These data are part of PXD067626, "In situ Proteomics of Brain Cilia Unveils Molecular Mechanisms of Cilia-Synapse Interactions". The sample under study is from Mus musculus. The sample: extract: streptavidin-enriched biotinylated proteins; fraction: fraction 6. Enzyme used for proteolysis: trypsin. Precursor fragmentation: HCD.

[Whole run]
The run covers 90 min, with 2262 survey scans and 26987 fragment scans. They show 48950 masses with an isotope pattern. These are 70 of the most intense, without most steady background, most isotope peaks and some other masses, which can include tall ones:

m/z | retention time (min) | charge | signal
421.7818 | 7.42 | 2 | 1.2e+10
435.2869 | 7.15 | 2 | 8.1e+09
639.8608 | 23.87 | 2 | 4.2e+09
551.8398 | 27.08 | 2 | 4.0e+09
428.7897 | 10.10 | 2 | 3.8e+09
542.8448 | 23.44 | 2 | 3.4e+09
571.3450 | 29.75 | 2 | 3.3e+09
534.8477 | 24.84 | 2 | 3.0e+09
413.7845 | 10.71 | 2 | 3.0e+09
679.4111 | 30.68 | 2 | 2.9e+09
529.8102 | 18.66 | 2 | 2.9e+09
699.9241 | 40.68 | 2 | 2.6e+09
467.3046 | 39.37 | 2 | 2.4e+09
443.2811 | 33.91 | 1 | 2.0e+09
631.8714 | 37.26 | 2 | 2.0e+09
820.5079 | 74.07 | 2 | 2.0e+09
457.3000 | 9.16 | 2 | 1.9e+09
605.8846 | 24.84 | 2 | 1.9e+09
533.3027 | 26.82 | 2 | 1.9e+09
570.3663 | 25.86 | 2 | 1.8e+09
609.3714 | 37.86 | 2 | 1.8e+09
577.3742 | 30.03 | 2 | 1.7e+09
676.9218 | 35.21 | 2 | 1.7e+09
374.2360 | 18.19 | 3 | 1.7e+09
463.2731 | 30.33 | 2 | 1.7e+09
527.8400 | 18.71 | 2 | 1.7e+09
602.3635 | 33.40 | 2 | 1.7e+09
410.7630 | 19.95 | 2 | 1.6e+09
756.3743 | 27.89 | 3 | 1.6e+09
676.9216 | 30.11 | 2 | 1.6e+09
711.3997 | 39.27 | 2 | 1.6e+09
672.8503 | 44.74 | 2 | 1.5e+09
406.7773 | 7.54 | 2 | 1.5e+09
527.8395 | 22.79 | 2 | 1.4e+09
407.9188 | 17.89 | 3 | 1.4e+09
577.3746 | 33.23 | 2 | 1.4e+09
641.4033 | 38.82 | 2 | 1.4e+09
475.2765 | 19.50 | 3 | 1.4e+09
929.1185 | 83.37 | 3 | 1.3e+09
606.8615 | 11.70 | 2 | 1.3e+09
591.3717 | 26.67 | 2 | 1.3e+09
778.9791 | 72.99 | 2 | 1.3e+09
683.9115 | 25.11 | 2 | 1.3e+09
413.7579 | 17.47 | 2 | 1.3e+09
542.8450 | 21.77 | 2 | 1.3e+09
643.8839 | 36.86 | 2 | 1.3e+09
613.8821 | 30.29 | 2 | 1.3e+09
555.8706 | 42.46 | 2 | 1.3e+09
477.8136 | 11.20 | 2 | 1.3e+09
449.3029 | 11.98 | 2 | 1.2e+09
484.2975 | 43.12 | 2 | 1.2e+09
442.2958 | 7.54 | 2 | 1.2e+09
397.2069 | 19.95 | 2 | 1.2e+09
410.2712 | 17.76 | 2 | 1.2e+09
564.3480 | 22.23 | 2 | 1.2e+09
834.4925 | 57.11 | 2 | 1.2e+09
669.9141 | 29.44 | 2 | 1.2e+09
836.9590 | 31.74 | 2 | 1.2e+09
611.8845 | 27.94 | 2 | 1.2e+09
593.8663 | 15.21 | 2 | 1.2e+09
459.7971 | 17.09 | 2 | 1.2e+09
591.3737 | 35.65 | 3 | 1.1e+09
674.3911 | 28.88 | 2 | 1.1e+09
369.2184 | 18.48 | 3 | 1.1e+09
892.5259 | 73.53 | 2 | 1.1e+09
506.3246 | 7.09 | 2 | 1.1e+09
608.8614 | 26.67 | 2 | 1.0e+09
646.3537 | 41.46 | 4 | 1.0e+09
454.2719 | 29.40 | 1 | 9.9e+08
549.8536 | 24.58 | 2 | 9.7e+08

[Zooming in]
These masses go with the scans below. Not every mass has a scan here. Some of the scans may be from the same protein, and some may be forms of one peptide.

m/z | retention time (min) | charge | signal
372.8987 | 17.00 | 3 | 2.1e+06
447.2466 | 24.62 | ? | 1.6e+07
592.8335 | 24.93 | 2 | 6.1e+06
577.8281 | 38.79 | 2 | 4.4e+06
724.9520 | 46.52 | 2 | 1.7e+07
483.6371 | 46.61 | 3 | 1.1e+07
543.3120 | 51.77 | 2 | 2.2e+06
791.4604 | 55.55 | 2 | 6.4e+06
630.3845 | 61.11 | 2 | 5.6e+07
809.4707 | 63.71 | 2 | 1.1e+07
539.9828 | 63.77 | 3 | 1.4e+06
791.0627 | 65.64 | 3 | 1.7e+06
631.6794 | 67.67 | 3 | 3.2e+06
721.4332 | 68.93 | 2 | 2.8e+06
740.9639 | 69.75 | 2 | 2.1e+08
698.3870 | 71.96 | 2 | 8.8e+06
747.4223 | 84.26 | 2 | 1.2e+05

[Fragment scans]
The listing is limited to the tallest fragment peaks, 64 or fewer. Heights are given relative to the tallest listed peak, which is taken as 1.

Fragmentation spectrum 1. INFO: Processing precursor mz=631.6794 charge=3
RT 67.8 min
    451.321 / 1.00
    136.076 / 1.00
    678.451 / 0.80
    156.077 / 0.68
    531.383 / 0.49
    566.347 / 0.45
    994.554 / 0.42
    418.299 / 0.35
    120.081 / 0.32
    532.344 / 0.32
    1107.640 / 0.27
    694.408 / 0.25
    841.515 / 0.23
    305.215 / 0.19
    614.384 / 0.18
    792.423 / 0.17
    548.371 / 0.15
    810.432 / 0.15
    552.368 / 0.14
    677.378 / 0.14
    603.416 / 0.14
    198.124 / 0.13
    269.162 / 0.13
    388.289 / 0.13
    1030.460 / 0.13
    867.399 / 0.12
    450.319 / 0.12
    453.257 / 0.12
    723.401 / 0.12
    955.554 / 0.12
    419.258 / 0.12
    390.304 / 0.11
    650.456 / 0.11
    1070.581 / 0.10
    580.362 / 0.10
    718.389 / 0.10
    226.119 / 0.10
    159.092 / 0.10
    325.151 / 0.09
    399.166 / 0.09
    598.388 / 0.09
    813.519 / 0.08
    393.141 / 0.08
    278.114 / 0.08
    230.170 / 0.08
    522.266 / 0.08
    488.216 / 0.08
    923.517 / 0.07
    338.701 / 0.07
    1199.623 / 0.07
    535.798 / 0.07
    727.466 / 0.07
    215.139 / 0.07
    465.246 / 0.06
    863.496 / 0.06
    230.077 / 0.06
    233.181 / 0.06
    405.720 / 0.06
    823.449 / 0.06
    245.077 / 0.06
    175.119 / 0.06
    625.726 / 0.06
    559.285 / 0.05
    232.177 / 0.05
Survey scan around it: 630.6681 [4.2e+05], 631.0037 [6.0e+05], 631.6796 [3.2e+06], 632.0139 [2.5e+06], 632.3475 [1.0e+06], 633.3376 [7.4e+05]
Fragment ions:
m/z 120.081: immonium F
m/z 136.076: immonium Y
m/z 230.077: int. ND
m/z 245.077: int. DE
m/z 278.114: int. YN
m/z 305.215: intact tag
m/z 338.701: y3-H2O²⁺
m/z 390.304: a1
m/z 393.141: int. YND
m/z 418.299: b1
m/z 451.321: y1
m/z 531.383: b2
m/z 566.347: y2
m/z 650.456: a3
m/z 677.378: y3-NH3
m/z 678.451: b3
m/z 694.408: y3
m/z 813.519: a4
m/z 823.449: y4
m/z 841.515: b4
m/z 955.554: b5
m/z 1070.581: b6
m/z 1199.623: b7
Assignment: [TMTpro]-ILFYNDEQDK[TMTpro]
Posterior probability: 0.99
Alternatives: none in contention

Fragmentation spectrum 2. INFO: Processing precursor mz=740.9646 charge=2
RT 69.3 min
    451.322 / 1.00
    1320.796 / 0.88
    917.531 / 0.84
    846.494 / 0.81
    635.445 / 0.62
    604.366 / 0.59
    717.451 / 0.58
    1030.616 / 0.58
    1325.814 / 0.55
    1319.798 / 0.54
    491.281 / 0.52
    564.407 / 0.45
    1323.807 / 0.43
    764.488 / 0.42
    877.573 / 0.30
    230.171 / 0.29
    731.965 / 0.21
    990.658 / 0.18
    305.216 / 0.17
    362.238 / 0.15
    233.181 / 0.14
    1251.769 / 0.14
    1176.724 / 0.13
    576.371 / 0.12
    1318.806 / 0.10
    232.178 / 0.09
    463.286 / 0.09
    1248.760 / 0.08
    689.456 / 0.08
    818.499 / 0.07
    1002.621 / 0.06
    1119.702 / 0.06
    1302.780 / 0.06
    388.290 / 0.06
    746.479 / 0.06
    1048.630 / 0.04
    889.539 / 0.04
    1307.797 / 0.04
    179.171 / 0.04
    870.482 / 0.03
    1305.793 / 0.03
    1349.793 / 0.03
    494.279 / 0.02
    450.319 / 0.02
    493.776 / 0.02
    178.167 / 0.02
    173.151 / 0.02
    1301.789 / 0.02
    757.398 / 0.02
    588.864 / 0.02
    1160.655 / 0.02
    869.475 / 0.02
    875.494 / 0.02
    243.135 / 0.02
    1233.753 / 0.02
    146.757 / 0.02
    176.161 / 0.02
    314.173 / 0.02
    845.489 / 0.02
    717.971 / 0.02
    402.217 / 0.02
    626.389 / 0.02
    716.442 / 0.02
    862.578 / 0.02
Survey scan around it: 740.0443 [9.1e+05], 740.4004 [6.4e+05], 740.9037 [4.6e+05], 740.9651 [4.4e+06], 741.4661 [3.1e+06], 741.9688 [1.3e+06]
Fragment ions:
m/z 243.135: int. EL
m/z 305.216: intact tag
m/z 314.173: int. LEA
m/z 362.238: b1
m/z 451.322: y1
m/z 463.286: a2
m/z 491.281: b2
m/z 564.407: y2
m/z 576.371: a3
m/z 604.366: b3
m/z 635.445: y3
m/z 689.456: a4
m/z 717.451: b4
m/z 731.965: p-H2O²⁺
m/z 746.479: y4-H2O
m/z 764.488: y4
m/z 818.499: a5
m/z 846.494: b5
m/z 877.573: y5
m/z 889.539: a6
m/z 917.531: b6
m/z 990.658: y6
m/z 1002.621: a7
m/z 1030.616: b7
m/z 1119.702: y7
Assignment: [TMTpro]-GELLEAIK[TMTpro]
Posterior probability: 0.99
Alternatives: none in contention

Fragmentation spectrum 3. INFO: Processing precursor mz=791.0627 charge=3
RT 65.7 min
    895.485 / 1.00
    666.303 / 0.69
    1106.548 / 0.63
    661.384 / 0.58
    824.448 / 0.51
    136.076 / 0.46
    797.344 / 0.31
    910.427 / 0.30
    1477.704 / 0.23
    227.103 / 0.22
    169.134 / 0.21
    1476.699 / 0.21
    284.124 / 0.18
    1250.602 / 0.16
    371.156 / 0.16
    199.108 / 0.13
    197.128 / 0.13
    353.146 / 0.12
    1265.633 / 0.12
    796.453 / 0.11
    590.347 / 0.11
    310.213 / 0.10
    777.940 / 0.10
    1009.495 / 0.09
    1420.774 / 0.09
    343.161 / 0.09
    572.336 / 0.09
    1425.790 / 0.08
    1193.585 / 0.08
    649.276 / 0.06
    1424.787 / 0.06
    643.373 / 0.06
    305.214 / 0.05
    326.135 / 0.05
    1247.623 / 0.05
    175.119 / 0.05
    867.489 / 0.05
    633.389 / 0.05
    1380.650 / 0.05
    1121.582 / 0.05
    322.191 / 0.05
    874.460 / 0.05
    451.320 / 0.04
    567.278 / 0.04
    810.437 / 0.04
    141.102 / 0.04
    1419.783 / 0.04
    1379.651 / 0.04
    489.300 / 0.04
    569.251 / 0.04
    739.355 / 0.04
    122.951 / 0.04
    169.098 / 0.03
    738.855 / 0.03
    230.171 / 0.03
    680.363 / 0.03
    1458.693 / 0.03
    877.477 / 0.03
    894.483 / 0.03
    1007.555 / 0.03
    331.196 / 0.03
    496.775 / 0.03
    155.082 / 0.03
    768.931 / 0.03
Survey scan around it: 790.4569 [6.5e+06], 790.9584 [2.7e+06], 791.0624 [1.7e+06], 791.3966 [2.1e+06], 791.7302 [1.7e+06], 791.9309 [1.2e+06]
Fragment ions:
m/z 136.076: immonium Y
m/z 141.102: int. AP-CO
m/z 169.098: int. AP
m/z 169.134: int. PV-CO
m/z 175.119: y1
m/z 197.128: int. PV
m/z 199.108: int. PE-CO
m/z 227.103: int. PE
m/z 284.124: int. PEG
m/z 305.214: intact tag
m/z 310.213: int. PVL
m/z 371.156: int. PEGS
m/z 489.300: b2
m/z 567.278: int. PEGSPV
m/z 569.251: y4
m/z 572.336: b3-H2O
m/z 590.347: b3
m/z 633.389: a4
m/z 643.373: b4-H2O
m/z 649.276: y5-NH3
m/z 661.384: b4
m/z 666.303: y5
m/z 738.855: y13²⁺
m/z 739.355: y13²⁺ M+1
m/z 796.453: a5
m/z 797.344: y6
m/z 824.448: b5
m/z 867.489: a6
m/z 877.477: b6-H2O
m/z 895.485: b6
m/z 910.427: y7
m/z 1009.495: y8
m/z 1106.548: y9
m/z 1121.582: b8
m/z 1193.585: y10
m/z 1247.623: b10-H2O
m/z 1250.602: y11
m/z 1265.633: b10
m/z 1379.651: y12
m/z 1380.650: y12 M+1
m/z 1458.693: y13-H2O
m/z 1476.699: y13
m/z 1477.704: y13 M+1
Assignment: [TMTpro]-PSTAYAPEGSPVLMPAYC[Carbamidomethyl]R
Posterior probability: 0.99
Alternatives: none in contention

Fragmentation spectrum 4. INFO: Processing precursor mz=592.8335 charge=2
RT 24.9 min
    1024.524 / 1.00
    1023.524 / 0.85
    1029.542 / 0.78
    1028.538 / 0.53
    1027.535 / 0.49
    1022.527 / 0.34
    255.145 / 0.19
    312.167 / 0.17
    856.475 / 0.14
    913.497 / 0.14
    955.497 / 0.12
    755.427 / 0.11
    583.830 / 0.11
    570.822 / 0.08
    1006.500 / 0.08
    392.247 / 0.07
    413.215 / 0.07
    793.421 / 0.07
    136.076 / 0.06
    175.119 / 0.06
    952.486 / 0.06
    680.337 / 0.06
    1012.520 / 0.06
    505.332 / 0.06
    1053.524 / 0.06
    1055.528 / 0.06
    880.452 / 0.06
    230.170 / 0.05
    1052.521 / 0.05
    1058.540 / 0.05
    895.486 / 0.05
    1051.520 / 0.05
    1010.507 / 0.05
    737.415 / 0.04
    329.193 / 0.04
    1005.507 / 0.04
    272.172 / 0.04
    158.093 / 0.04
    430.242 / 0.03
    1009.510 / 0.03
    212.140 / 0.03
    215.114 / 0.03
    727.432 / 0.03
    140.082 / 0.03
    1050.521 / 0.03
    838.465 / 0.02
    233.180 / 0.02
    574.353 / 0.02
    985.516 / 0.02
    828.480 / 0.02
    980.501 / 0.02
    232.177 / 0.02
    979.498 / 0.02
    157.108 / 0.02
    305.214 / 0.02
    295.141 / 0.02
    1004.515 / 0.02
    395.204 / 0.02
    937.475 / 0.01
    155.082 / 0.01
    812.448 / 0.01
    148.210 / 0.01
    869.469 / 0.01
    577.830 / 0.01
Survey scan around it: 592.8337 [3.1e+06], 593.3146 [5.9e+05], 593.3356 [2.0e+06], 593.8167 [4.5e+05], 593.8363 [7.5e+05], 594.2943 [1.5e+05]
Fragment ions:
m/z 136.076: immonium Y
m/z 157.108: y1-H2O
m/z 158.093: y1-NH3
m/z 175.119: y1
m/z 255.145: y2-NH3
m/z 272.172: y2
m/z 305.214: intact tag
m/z 312.167: y3-NH3
m/z 329.193: y3
m/z 392.247: b1
m/z 413.215: y4-NH3
m/z 430.242: y4
m/z 505.332: b2
m/z 574.353: b3-H2O
m/z 583.830: p-H2O²⁺
m/z 680.337: y6
m/z 727.432: a4
m/z 737.415: b4-H2O
m/z 755.427: b4
m/z 793.421: y7
m/z 828.480: a5
m/z 838.465: b5-H2O
m/z 856.475: b5
m/z 895.486: b6-H2O
m/z 913.497: b6
Assignment: [TMTpro]-SISYTGPR
Posterior probability: 0.99
Alternatives: none in contention

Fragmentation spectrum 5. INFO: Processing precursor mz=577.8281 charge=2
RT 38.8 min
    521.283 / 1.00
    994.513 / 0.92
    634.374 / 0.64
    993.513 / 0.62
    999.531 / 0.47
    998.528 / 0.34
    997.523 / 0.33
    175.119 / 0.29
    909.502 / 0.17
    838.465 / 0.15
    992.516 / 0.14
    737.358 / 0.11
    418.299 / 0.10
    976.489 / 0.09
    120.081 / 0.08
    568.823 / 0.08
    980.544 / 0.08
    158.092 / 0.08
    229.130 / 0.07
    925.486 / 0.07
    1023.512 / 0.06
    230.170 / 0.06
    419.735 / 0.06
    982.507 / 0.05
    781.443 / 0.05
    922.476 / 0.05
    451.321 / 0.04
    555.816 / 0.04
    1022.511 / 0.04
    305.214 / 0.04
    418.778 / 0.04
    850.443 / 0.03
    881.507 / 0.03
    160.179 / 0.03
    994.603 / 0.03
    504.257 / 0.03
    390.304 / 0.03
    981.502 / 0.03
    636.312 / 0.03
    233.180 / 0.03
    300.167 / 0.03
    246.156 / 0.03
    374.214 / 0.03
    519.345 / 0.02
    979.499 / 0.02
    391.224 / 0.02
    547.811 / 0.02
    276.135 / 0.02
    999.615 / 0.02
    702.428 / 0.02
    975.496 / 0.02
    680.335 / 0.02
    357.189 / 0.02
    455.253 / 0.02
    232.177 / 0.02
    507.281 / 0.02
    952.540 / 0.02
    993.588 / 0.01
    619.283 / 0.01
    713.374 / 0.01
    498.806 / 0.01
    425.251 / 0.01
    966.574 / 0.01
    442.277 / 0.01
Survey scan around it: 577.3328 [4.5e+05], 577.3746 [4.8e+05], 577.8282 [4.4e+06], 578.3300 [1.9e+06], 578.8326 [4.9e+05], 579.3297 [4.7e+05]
Fragment ions:
m/z 120.081: immonium F
m/z 158.092: y1-NH3
m/z 175.119: y1
m/z 229.130: y2-NH3
m/z 246.156: y2
m/z 276.135: int. FGA
m/z 300.167: y3-NH3
m/z 305.214: intact tag
m/z 357.189: y4-NH3
m/z 374.214: y4
m/z 390.304: a1
m/z 418.299: b1
m/z 504.257: y5-NH3
m/z 519.345: b2
m/z 521.283: y5
m/z 568.823: p-H2O²⁺
m/z 619.283: y6-NH3
m/z 634.374: b3
m/z 636.312: y6
m/z 737.358: y7
m/z 781.443: b4
m/z 838.465: b5
m/z 881.507: a6
m/z 909.502: b6
m/z 952.540: a7
m/z 980.544: b7
Assignment: [TMTpro]-LTDFGAAR
Posterior probability: 0.99
Alternatives: none in contention

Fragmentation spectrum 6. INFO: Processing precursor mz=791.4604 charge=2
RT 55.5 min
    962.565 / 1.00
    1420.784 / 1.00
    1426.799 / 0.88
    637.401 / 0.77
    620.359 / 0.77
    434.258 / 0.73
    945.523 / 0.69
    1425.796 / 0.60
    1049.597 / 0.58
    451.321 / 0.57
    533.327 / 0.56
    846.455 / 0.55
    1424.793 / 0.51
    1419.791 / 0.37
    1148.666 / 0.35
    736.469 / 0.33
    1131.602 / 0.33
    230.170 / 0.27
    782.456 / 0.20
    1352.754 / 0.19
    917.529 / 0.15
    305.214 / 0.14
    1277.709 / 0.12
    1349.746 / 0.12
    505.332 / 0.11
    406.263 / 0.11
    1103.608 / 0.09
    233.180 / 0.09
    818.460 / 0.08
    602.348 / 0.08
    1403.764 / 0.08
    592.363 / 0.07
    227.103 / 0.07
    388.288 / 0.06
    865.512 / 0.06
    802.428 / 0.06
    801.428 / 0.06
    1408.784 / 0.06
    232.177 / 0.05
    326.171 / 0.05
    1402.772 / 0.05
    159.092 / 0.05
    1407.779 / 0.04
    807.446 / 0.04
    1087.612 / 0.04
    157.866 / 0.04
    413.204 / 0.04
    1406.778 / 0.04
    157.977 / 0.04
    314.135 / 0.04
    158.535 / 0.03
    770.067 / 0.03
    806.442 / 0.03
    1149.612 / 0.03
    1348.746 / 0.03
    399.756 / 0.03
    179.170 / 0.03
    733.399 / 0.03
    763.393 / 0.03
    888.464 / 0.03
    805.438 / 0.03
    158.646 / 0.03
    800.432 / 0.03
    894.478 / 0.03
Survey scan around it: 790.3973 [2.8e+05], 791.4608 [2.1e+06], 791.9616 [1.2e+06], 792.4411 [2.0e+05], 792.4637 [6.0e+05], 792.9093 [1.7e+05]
Fragment ions:
m/z 159.092: immonium W
m/z 227.103: int. PE
m/z 305.214: intact tag
m/z 314.135: int. SPE
m/z 326.171: int. PEV
m/z 406.263: a1
m/z 413.204: int. VSPE
m/z 434.258: b1
m/z 451.321: y1
m/z 505.332: a2
m/z 533.327: b2
m/z 592.363: a3
m/z 602.348: b3-H2O
m/z 620.359: b3
m/z 637.401: y2
m/z 736.469: y3
m/z 782.456: p-H2O²⁺
m/z 818.460: a5
m/z 846.455: b5
m/z 865.512: y4
m/z 917.529: a6
m/z 945.523: b6
m/z 962.565: y5
m/z 1049.597: y6
m/z 1103.608: a7
m/z 1131.602: b7
m/z 1148.666: y7
Assignment: [TMTpro]-EVSPEVWK[TMTpro]
Posterior probability: 0.99
Alternatives: none in contention

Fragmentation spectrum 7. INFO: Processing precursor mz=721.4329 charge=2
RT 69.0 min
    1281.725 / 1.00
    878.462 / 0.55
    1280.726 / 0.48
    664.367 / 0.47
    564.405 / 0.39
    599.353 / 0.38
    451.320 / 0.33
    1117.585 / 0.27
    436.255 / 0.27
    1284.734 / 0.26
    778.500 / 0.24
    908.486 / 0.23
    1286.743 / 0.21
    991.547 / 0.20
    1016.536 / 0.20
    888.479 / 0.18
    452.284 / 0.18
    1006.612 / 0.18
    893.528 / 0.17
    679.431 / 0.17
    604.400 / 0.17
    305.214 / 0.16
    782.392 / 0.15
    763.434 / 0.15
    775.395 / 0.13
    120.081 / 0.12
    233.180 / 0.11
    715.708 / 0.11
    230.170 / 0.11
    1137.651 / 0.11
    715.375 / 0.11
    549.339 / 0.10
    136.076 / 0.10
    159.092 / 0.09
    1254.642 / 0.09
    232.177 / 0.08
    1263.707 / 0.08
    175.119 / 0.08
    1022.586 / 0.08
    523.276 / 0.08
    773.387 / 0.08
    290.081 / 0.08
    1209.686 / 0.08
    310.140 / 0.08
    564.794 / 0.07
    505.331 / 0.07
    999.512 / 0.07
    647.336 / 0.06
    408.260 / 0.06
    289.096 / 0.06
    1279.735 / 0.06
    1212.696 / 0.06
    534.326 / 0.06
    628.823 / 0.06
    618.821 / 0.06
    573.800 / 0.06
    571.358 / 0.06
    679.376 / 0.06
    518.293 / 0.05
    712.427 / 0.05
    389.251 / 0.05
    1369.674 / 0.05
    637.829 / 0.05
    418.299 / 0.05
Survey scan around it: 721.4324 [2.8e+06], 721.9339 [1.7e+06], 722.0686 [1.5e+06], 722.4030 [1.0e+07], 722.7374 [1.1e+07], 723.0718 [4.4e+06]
Fragment ions:
m/z 305.214: intact tag
m/z 408.260: a1
m/z 436.255: b1
m/z 451.320: y1
m/z 549.339: b2
m/z 564.405: y2
m/z 664.367: b3
m/z 679.431: y3
m/z 712.427: p-H2O²⁺
m/z 763.434: b4
m/z 778.500: y4
m/z 878.462: b5
m/z 893.528: y5
m/z 991.547: b6
m/z 1006.612: y6
Assignment: [TMTpro]-MLDVDLK[TMTpro]
Posterior probability: 0.99
Alternatives: none in contention

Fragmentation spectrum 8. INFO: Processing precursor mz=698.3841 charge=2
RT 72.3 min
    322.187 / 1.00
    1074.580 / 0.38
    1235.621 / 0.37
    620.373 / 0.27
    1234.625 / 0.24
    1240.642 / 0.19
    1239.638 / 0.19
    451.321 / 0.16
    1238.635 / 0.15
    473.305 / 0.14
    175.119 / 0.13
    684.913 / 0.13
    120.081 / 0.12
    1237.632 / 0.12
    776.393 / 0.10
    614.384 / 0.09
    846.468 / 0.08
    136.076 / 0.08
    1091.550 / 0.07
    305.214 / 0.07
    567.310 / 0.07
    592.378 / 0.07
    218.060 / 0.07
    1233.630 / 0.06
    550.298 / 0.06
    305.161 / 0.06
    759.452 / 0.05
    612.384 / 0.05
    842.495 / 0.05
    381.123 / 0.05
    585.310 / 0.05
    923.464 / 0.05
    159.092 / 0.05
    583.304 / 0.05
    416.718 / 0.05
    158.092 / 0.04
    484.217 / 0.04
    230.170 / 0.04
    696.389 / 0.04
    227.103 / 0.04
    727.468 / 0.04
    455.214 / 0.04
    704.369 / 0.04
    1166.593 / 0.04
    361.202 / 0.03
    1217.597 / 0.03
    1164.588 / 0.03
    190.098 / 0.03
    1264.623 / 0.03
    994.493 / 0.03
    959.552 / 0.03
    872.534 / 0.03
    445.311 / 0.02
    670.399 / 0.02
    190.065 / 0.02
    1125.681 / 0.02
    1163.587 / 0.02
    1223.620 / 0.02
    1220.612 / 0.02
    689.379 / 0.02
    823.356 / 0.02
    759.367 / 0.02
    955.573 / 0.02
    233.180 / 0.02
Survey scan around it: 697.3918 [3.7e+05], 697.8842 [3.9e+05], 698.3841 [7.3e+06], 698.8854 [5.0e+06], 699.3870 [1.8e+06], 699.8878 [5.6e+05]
Fragment ions:
m/z 120.081: immonium F
m/z 158.092: y1-NH3
m/z 175.119: y1
m/z 227.103: int. PE
m/z 305.161: y2-NH3
m/z 305.214: intact tag
m/z 322.187: y2
m/z 445.311: a2
m/z 455.214: int. PELD
m/z 473.305: b2
m/z 550.298: y4
m/z 592.378: a3
m/z 620.373: b3
m/z 689.379: p-H2O²⁺
m/z 759.367: y6-NH3
m/z 776.393: y6
m/z 846.468: b5
m/z 923.464: y7
m/z 959.552: b6
m/z 994.493: y8
m/z 1074.580: b7
Assignment: [TMTpro]-PAFPELDFR
Posterior probability: 0.99
Alternatives: none in contention

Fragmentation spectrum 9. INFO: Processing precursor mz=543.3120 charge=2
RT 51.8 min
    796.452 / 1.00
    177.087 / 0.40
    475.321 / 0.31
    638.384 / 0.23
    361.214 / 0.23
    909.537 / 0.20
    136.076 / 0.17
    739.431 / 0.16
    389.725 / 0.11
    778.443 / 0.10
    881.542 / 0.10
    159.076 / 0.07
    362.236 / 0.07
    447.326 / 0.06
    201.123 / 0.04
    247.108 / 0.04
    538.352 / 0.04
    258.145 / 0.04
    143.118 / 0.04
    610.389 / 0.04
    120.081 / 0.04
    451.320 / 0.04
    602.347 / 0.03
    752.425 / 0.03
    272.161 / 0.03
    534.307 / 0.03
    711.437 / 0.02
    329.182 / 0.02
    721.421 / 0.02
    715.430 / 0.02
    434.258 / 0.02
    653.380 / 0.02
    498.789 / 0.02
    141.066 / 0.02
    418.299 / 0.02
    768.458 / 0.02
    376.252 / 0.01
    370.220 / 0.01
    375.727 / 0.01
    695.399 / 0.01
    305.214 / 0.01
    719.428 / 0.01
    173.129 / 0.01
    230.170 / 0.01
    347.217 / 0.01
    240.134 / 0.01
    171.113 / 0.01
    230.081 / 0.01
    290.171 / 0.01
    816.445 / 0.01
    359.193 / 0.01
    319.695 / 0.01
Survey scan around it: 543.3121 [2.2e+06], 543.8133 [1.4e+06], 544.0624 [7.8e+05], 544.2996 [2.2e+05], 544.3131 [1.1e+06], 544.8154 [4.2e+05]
Fragment ions:
m/z 136.076: immonium Y
m/z 143.118: int. GL-CO
m/z 159.076: y2-H2O
m/z 171.113: int. GL
m/z 173.129: int. LS-CO
m/z 177.087: y2
m/z 201.123: int. LS
m/z 240.134: int. GLS-H2O
m/z 258.145: int. GLS
m/z 272.161: y3-H2O
m/z 290.171: y3
m/z 305.214: intact tag
m/z 329.182: y4-H2O
m/z 359.193: int. TGLS
m/z 362.236: b1
m/z 447.326: a2
m/z 475.321: b2
m/z 534.307: p-H2O²⁺
m/z 610.389: a3
m/z 638.384: b3
m/z 711.437: a4
m/z 721.421: b4-H2O
m/z 739.431: b4
m/z 768.458: a5
m/z 778.443: b5-H2O
m/z 796.452: b5
m/z 881.542: a6
m/z 909.537: b6
Assignment: [TMTpro]-GIYTGLSA
Posterior probability: 0.99
Alternatives: none in contention

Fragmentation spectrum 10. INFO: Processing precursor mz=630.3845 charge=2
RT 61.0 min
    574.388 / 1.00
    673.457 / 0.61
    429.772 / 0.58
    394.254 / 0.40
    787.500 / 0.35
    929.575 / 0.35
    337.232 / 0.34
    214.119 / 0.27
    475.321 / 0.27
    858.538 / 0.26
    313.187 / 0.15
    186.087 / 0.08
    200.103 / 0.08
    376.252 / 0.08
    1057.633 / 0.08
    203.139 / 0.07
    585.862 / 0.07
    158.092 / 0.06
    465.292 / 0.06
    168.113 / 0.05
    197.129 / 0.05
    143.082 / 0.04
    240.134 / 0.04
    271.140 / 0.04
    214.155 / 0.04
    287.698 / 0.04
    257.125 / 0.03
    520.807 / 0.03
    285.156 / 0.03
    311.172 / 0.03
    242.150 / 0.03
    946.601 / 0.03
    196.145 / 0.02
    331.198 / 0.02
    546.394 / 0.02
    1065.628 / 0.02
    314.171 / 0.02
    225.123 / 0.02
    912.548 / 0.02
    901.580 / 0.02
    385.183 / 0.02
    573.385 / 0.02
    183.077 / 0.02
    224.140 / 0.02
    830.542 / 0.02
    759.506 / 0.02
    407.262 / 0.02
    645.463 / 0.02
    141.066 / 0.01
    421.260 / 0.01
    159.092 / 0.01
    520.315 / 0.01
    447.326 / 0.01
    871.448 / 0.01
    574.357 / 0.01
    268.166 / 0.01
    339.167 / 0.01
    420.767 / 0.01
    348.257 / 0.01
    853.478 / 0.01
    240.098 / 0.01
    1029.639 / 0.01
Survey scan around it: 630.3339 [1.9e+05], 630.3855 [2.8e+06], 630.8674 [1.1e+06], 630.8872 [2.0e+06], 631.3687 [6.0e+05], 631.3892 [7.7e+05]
Fragment ions:
m/z 143.082: int. AA
m/z 158.092: int. NA-CO
m/z 186.087: int. NA
m/z 200.103: int. AQ
m/z 203.139: y2
m/z 214.119: int. VN
m/z 214.155: int. QL-CO
m/z 242.150: int. QL
m/z 257.125: int. NAA
m/z 271.140: int. AAQ
m/z 285.156: int. VNA
m/z 313.187: y3-H2O
m/z 314.171: y3-NH3
m/z 331.198: y3
m/z 348.257: a1
m/z 376.252: b1
m/z 385.183: int. NAAQ
m/z 447.326: a2
m/z 475.321: b2
m/z 546.394: a3
m/z 574.388: b3
m/z 645.463: a4
m/z 673.457: b4
m/z 759.506: a5
m/z 787.500: b5
m/z 830.542: a6
m/z 858.538: b6
m/z 901.580: a7
m/z 912.548: b7-NH3
m/z 929.575: b7
m/z 1029.639: a8
m/z 1057.633: b8
Assignment: [TMTpro]-AVVVNAAQLA
Posterior probability: 0.99
Alternatives: none in contention

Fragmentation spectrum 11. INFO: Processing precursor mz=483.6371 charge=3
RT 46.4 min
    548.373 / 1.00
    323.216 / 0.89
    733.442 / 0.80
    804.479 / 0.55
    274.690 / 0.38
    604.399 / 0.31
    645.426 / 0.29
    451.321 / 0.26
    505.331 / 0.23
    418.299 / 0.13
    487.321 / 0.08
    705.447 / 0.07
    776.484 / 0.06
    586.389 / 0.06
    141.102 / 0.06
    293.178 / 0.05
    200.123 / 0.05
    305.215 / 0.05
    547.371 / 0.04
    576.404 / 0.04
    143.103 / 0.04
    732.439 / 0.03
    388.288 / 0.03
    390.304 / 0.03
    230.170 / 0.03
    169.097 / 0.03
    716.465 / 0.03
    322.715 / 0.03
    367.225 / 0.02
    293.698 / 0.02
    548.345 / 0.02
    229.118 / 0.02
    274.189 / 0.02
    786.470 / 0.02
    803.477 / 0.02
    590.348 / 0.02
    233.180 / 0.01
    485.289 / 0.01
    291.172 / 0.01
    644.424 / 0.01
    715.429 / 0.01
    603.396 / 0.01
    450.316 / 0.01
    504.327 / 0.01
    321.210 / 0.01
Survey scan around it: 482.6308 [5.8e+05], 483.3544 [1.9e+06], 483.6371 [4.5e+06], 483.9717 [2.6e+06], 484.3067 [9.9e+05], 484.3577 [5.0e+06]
Fragment ions:
m/z 141.102: int. AP-CO
m/z 169.097: int. AP
m/z 229.118: int. VE
m/z 274.690: y2²⁺
m/z 305.215: intact tag
m/z 323.216: y3²⁺
m/z 390.304: a1
m/z 418.299: b1
m/z 451.321: y1
m/z 487.321: b2-H2O
m/z 505.331: b2
m/z 548.373: y2
m/z 576.404: a3
m/z 586.389: b3-H2O
m/z 604.399: b3
m/z 645.426: y3
m/z 705.447: a4
m/z 715.429: b4-H2O
m/z 716.465: y4
m/z 733.442: b4
m/z 776.484: a5
m/z 786.470: b5-H2O
m/z 804.479: b5
Assignment: [TMTpro]-LSVEAPPK[TMTpro]
Posterior probability: 0.99
Alternatives: none in contention

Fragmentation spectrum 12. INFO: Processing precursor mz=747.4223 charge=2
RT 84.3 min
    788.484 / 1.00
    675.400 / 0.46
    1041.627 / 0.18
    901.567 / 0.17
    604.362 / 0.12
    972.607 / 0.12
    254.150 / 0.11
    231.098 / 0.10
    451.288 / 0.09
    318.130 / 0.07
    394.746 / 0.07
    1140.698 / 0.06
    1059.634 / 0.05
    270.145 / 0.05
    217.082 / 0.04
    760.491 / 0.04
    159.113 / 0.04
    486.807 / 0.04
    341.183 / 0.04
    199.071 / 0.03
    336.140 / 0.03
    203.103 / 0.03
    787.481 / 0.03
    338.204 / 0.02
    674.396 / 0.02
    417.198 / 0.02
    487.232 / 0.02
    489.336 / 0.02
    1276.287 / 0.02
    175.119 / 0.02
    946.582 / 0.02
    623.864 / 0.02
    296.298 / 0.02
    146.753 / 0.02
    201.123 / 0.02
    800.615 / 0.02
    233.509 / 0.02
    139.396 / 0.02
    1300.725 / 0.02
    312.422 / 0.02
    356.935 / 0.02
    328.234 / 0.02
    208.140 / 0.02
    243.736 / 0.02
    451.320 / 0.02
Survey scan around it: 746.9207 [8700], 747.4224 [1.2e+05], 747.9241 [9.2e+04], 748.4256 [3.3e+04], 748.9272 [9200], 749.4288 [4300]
Fragment ions: no ion series assigned
Assignment: none found

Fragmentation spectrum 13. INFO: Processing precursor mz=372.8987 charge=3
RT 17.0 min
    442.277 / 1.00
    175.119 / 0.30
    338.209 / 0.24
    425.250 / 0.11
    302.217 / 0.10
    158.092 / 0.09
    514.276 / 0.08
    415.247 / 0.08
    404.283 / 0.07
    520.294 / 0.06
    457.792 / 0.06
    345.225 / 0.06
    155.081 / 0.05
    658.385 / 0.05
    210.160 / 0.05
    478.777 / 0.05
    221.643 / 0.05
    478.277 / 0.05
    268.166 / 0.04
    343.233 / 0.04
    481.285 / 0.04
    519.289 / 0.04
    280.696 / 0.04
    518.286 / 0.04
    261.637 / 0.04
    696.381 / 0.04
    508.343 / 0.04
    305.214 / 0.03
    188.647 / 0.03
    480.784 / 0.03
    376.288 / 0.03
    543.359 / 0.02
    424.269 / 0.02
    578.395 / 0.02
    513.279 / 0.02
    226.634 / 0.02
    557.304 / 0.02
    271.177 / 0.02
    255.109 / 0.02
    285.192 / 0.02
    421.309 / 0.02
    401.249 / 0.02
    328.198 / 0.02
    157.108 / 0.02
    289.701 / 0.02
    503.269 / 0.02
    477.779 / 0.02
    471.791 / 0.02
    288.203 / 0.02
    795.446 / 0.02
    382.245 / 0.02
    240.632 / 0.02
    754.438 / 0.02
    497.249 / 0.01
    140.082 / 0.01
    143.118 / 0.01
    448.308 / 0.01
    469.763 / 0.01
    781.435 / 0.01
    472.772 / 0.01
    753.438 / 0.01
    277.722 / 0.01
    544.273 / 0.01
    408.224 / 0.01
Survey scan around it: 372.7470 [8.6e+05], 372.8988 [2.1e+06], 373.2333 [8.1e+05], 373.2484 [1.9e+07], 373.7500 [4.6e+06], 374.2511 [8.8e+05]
Fragment ions:
m/z 155.081: int. PG
m/z 157.108: y1-H2O
m/z 158.092: y1-NH3
m/z 175.119: y1
m/z 221.643: y4²⁺
m/z 268.166: int. PGL
m/z 271.177: y2-NH3
m/z 280.696: b2²⁺
m/z 288.203: y2
m/z 305.214: intact tag
m/z 328.198: y3-NH3
m/z 338.209: b3²⁺
m/z 345.225: y3
m/z 376.288: a1
m/z 404.283: b1
m/z 415.247: b5²⁺
m/z 424.269: y4-H2O
m/z 425.250: y4-NH3
m/z 442.277: y4
m/z 471.791: b6²⁺
m/z 543.359: b2-NH3
m/z 557.304: y5
m/z 658.385: b3-NH3
m/z 696.381: y6-NH3
Assignment: [TMTpro]-VRDPGLR
Posterior probability: 0.99
Alternatives: none in contention

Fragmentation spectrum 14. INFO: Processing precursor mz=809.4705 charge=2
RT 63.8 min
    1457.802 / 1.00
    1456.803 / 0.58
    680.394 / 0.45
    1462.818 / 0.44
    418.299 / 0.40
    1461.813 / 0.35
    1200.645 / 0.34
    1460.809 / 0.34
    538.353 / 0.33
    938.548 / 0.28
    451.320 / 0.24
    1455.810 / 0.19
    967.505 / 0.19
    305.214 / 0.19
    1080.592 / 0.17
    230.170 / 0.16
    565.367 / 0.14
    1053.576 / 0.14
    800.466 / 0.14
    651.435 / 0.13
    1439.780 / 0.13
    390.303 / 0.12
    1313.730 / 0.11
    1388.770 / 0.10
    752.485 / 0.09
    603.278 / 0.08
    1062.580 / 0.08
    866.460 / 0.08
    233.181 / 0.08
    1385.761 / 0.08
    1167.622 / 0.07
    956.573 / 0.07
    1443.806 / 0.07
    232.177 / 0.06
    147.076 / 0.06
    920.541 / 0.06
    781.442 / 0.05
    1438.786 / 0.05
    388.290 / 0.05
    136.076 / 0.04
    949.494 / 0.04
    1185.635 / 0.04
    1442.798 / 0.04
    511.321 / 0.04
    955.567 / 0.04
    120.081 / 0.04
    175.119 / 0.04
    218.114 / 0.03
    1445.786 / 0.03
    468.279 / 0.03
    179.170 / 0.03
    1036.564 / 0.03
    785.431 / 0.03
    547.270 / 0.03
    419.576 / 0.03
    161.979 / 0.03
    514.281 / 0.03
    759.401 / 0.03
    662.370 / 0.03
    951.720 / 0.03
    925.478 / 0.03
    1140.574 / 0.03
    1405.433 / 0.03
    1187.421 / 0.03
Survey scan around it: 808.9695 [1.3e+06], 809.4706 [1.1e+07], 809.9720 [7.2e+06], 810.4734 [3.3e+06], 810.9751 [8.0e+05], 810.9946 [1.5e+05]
Fragment ions:
m/z 120.081: immonium F
m/z 305.214: intact tag
m/z 390.303: a1
m/z 418.299: b1
m/z 451.320: y1
m/z 538.353: y2
m/z 565.367: b2
m/z 651.435: y3
m/z 680.394: b3
m/z 752.485: y4
m/z 800.466: p-H2O²⁺
m/z 866.460: b5
m/z 920.541: y6-H2O
m/z 938.548: y6
m/z 949.494: b6-H2O
m/z 967.505: b6
m/z 1053.576: y7
m/z 1062.580: b7-H2O
m/z 1080.592: b7
m/z 1167.622: b8
m/z 1200.645: y8
Assignment: [TMTpro]-LFDEGTISK[TMTpro]
Posterior probability: 0.99
Alternatives: none in contention

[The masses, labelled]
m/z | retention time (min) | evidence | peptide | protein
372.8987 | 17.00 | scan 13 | [TMTpro]-VRDPGLR | Agk
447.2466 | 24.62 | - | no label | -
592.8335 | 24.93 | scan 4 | [TMTpro]-SISYTGPR | Agk
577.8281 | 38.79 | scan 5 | [TMTpro]-LTDFGAAR | Tbk1
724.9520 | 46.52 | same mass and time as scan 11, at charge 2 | [TMTpro]-LSVEAPPK[TMTpro] | Ist1
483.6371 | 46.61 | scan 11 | [TMTpro]-LSVEAPPK[TMTpro] | Ist1
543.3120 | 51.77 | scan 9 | [TMTpro]-GIYTGLSA | Slc25a11
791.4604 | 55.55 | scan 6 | [TMTpro]-EVSPEVWK[TMTpro] | Agk
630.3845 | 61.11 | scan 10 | [TMTpro]-AVVVNAAQLA | Slc25a11
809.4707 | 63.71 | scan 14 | [TMTpro]-LFDEGTISK[TMTpro] | Mb21d2
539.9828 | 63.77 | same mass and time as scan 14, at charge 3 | [TMTpro]-LFDEGTISK[TMTpro] | Mb21d2
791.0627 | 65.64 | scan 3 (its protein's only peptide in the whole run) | [TMTpro]-PSTAYAPEGSPVLMPAYC[Carbamidomethyl]R | Fahd1 (rests on one peptide)
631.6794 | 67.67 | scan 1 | [TMTpro]-ILFYNDEQDK[TMTpro] | Rock1
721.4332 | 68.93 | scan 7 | [TMTpro]-MLDVDLK[TMTpro] | Rock1
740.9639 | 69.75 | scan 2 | [TMTpro]-GELLEAIK[TMTpro] | Sod2
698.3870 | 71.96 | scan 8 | [TMTpro]-PAFPELDFR | Mb21d2
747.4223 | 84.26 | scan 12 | no label | -

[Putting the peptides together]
- Scans 1 and 7: 2 peptides of Rho-associated protein kinase 1 (Rock1, P70335). These scans cover residues 743-749 and 1150-1159 of its 1354 residues.
- Scans 4, 6 and 13: 3 peptides of Acylglycerol kinase, mitochondrial (Agk, Q9ESW4). These scans cover residues 251-258, 296-303 and 352-358 of its 421 residues.
- Scans 8 and 14: 2 peptides of Nucleotidyltransferase MB21D2 (Mb21d2, D3Z742). These scans cover residues 20-28 and 152-160 of its 491 residues.
- Scans 9 and 10: 2 peptides of Mitochondrial 2-oxoglutarate/malate carrier protein (Slc25a11, Q9CR62). These scans cover residues 79-86 and 191-200 of its 314 residues.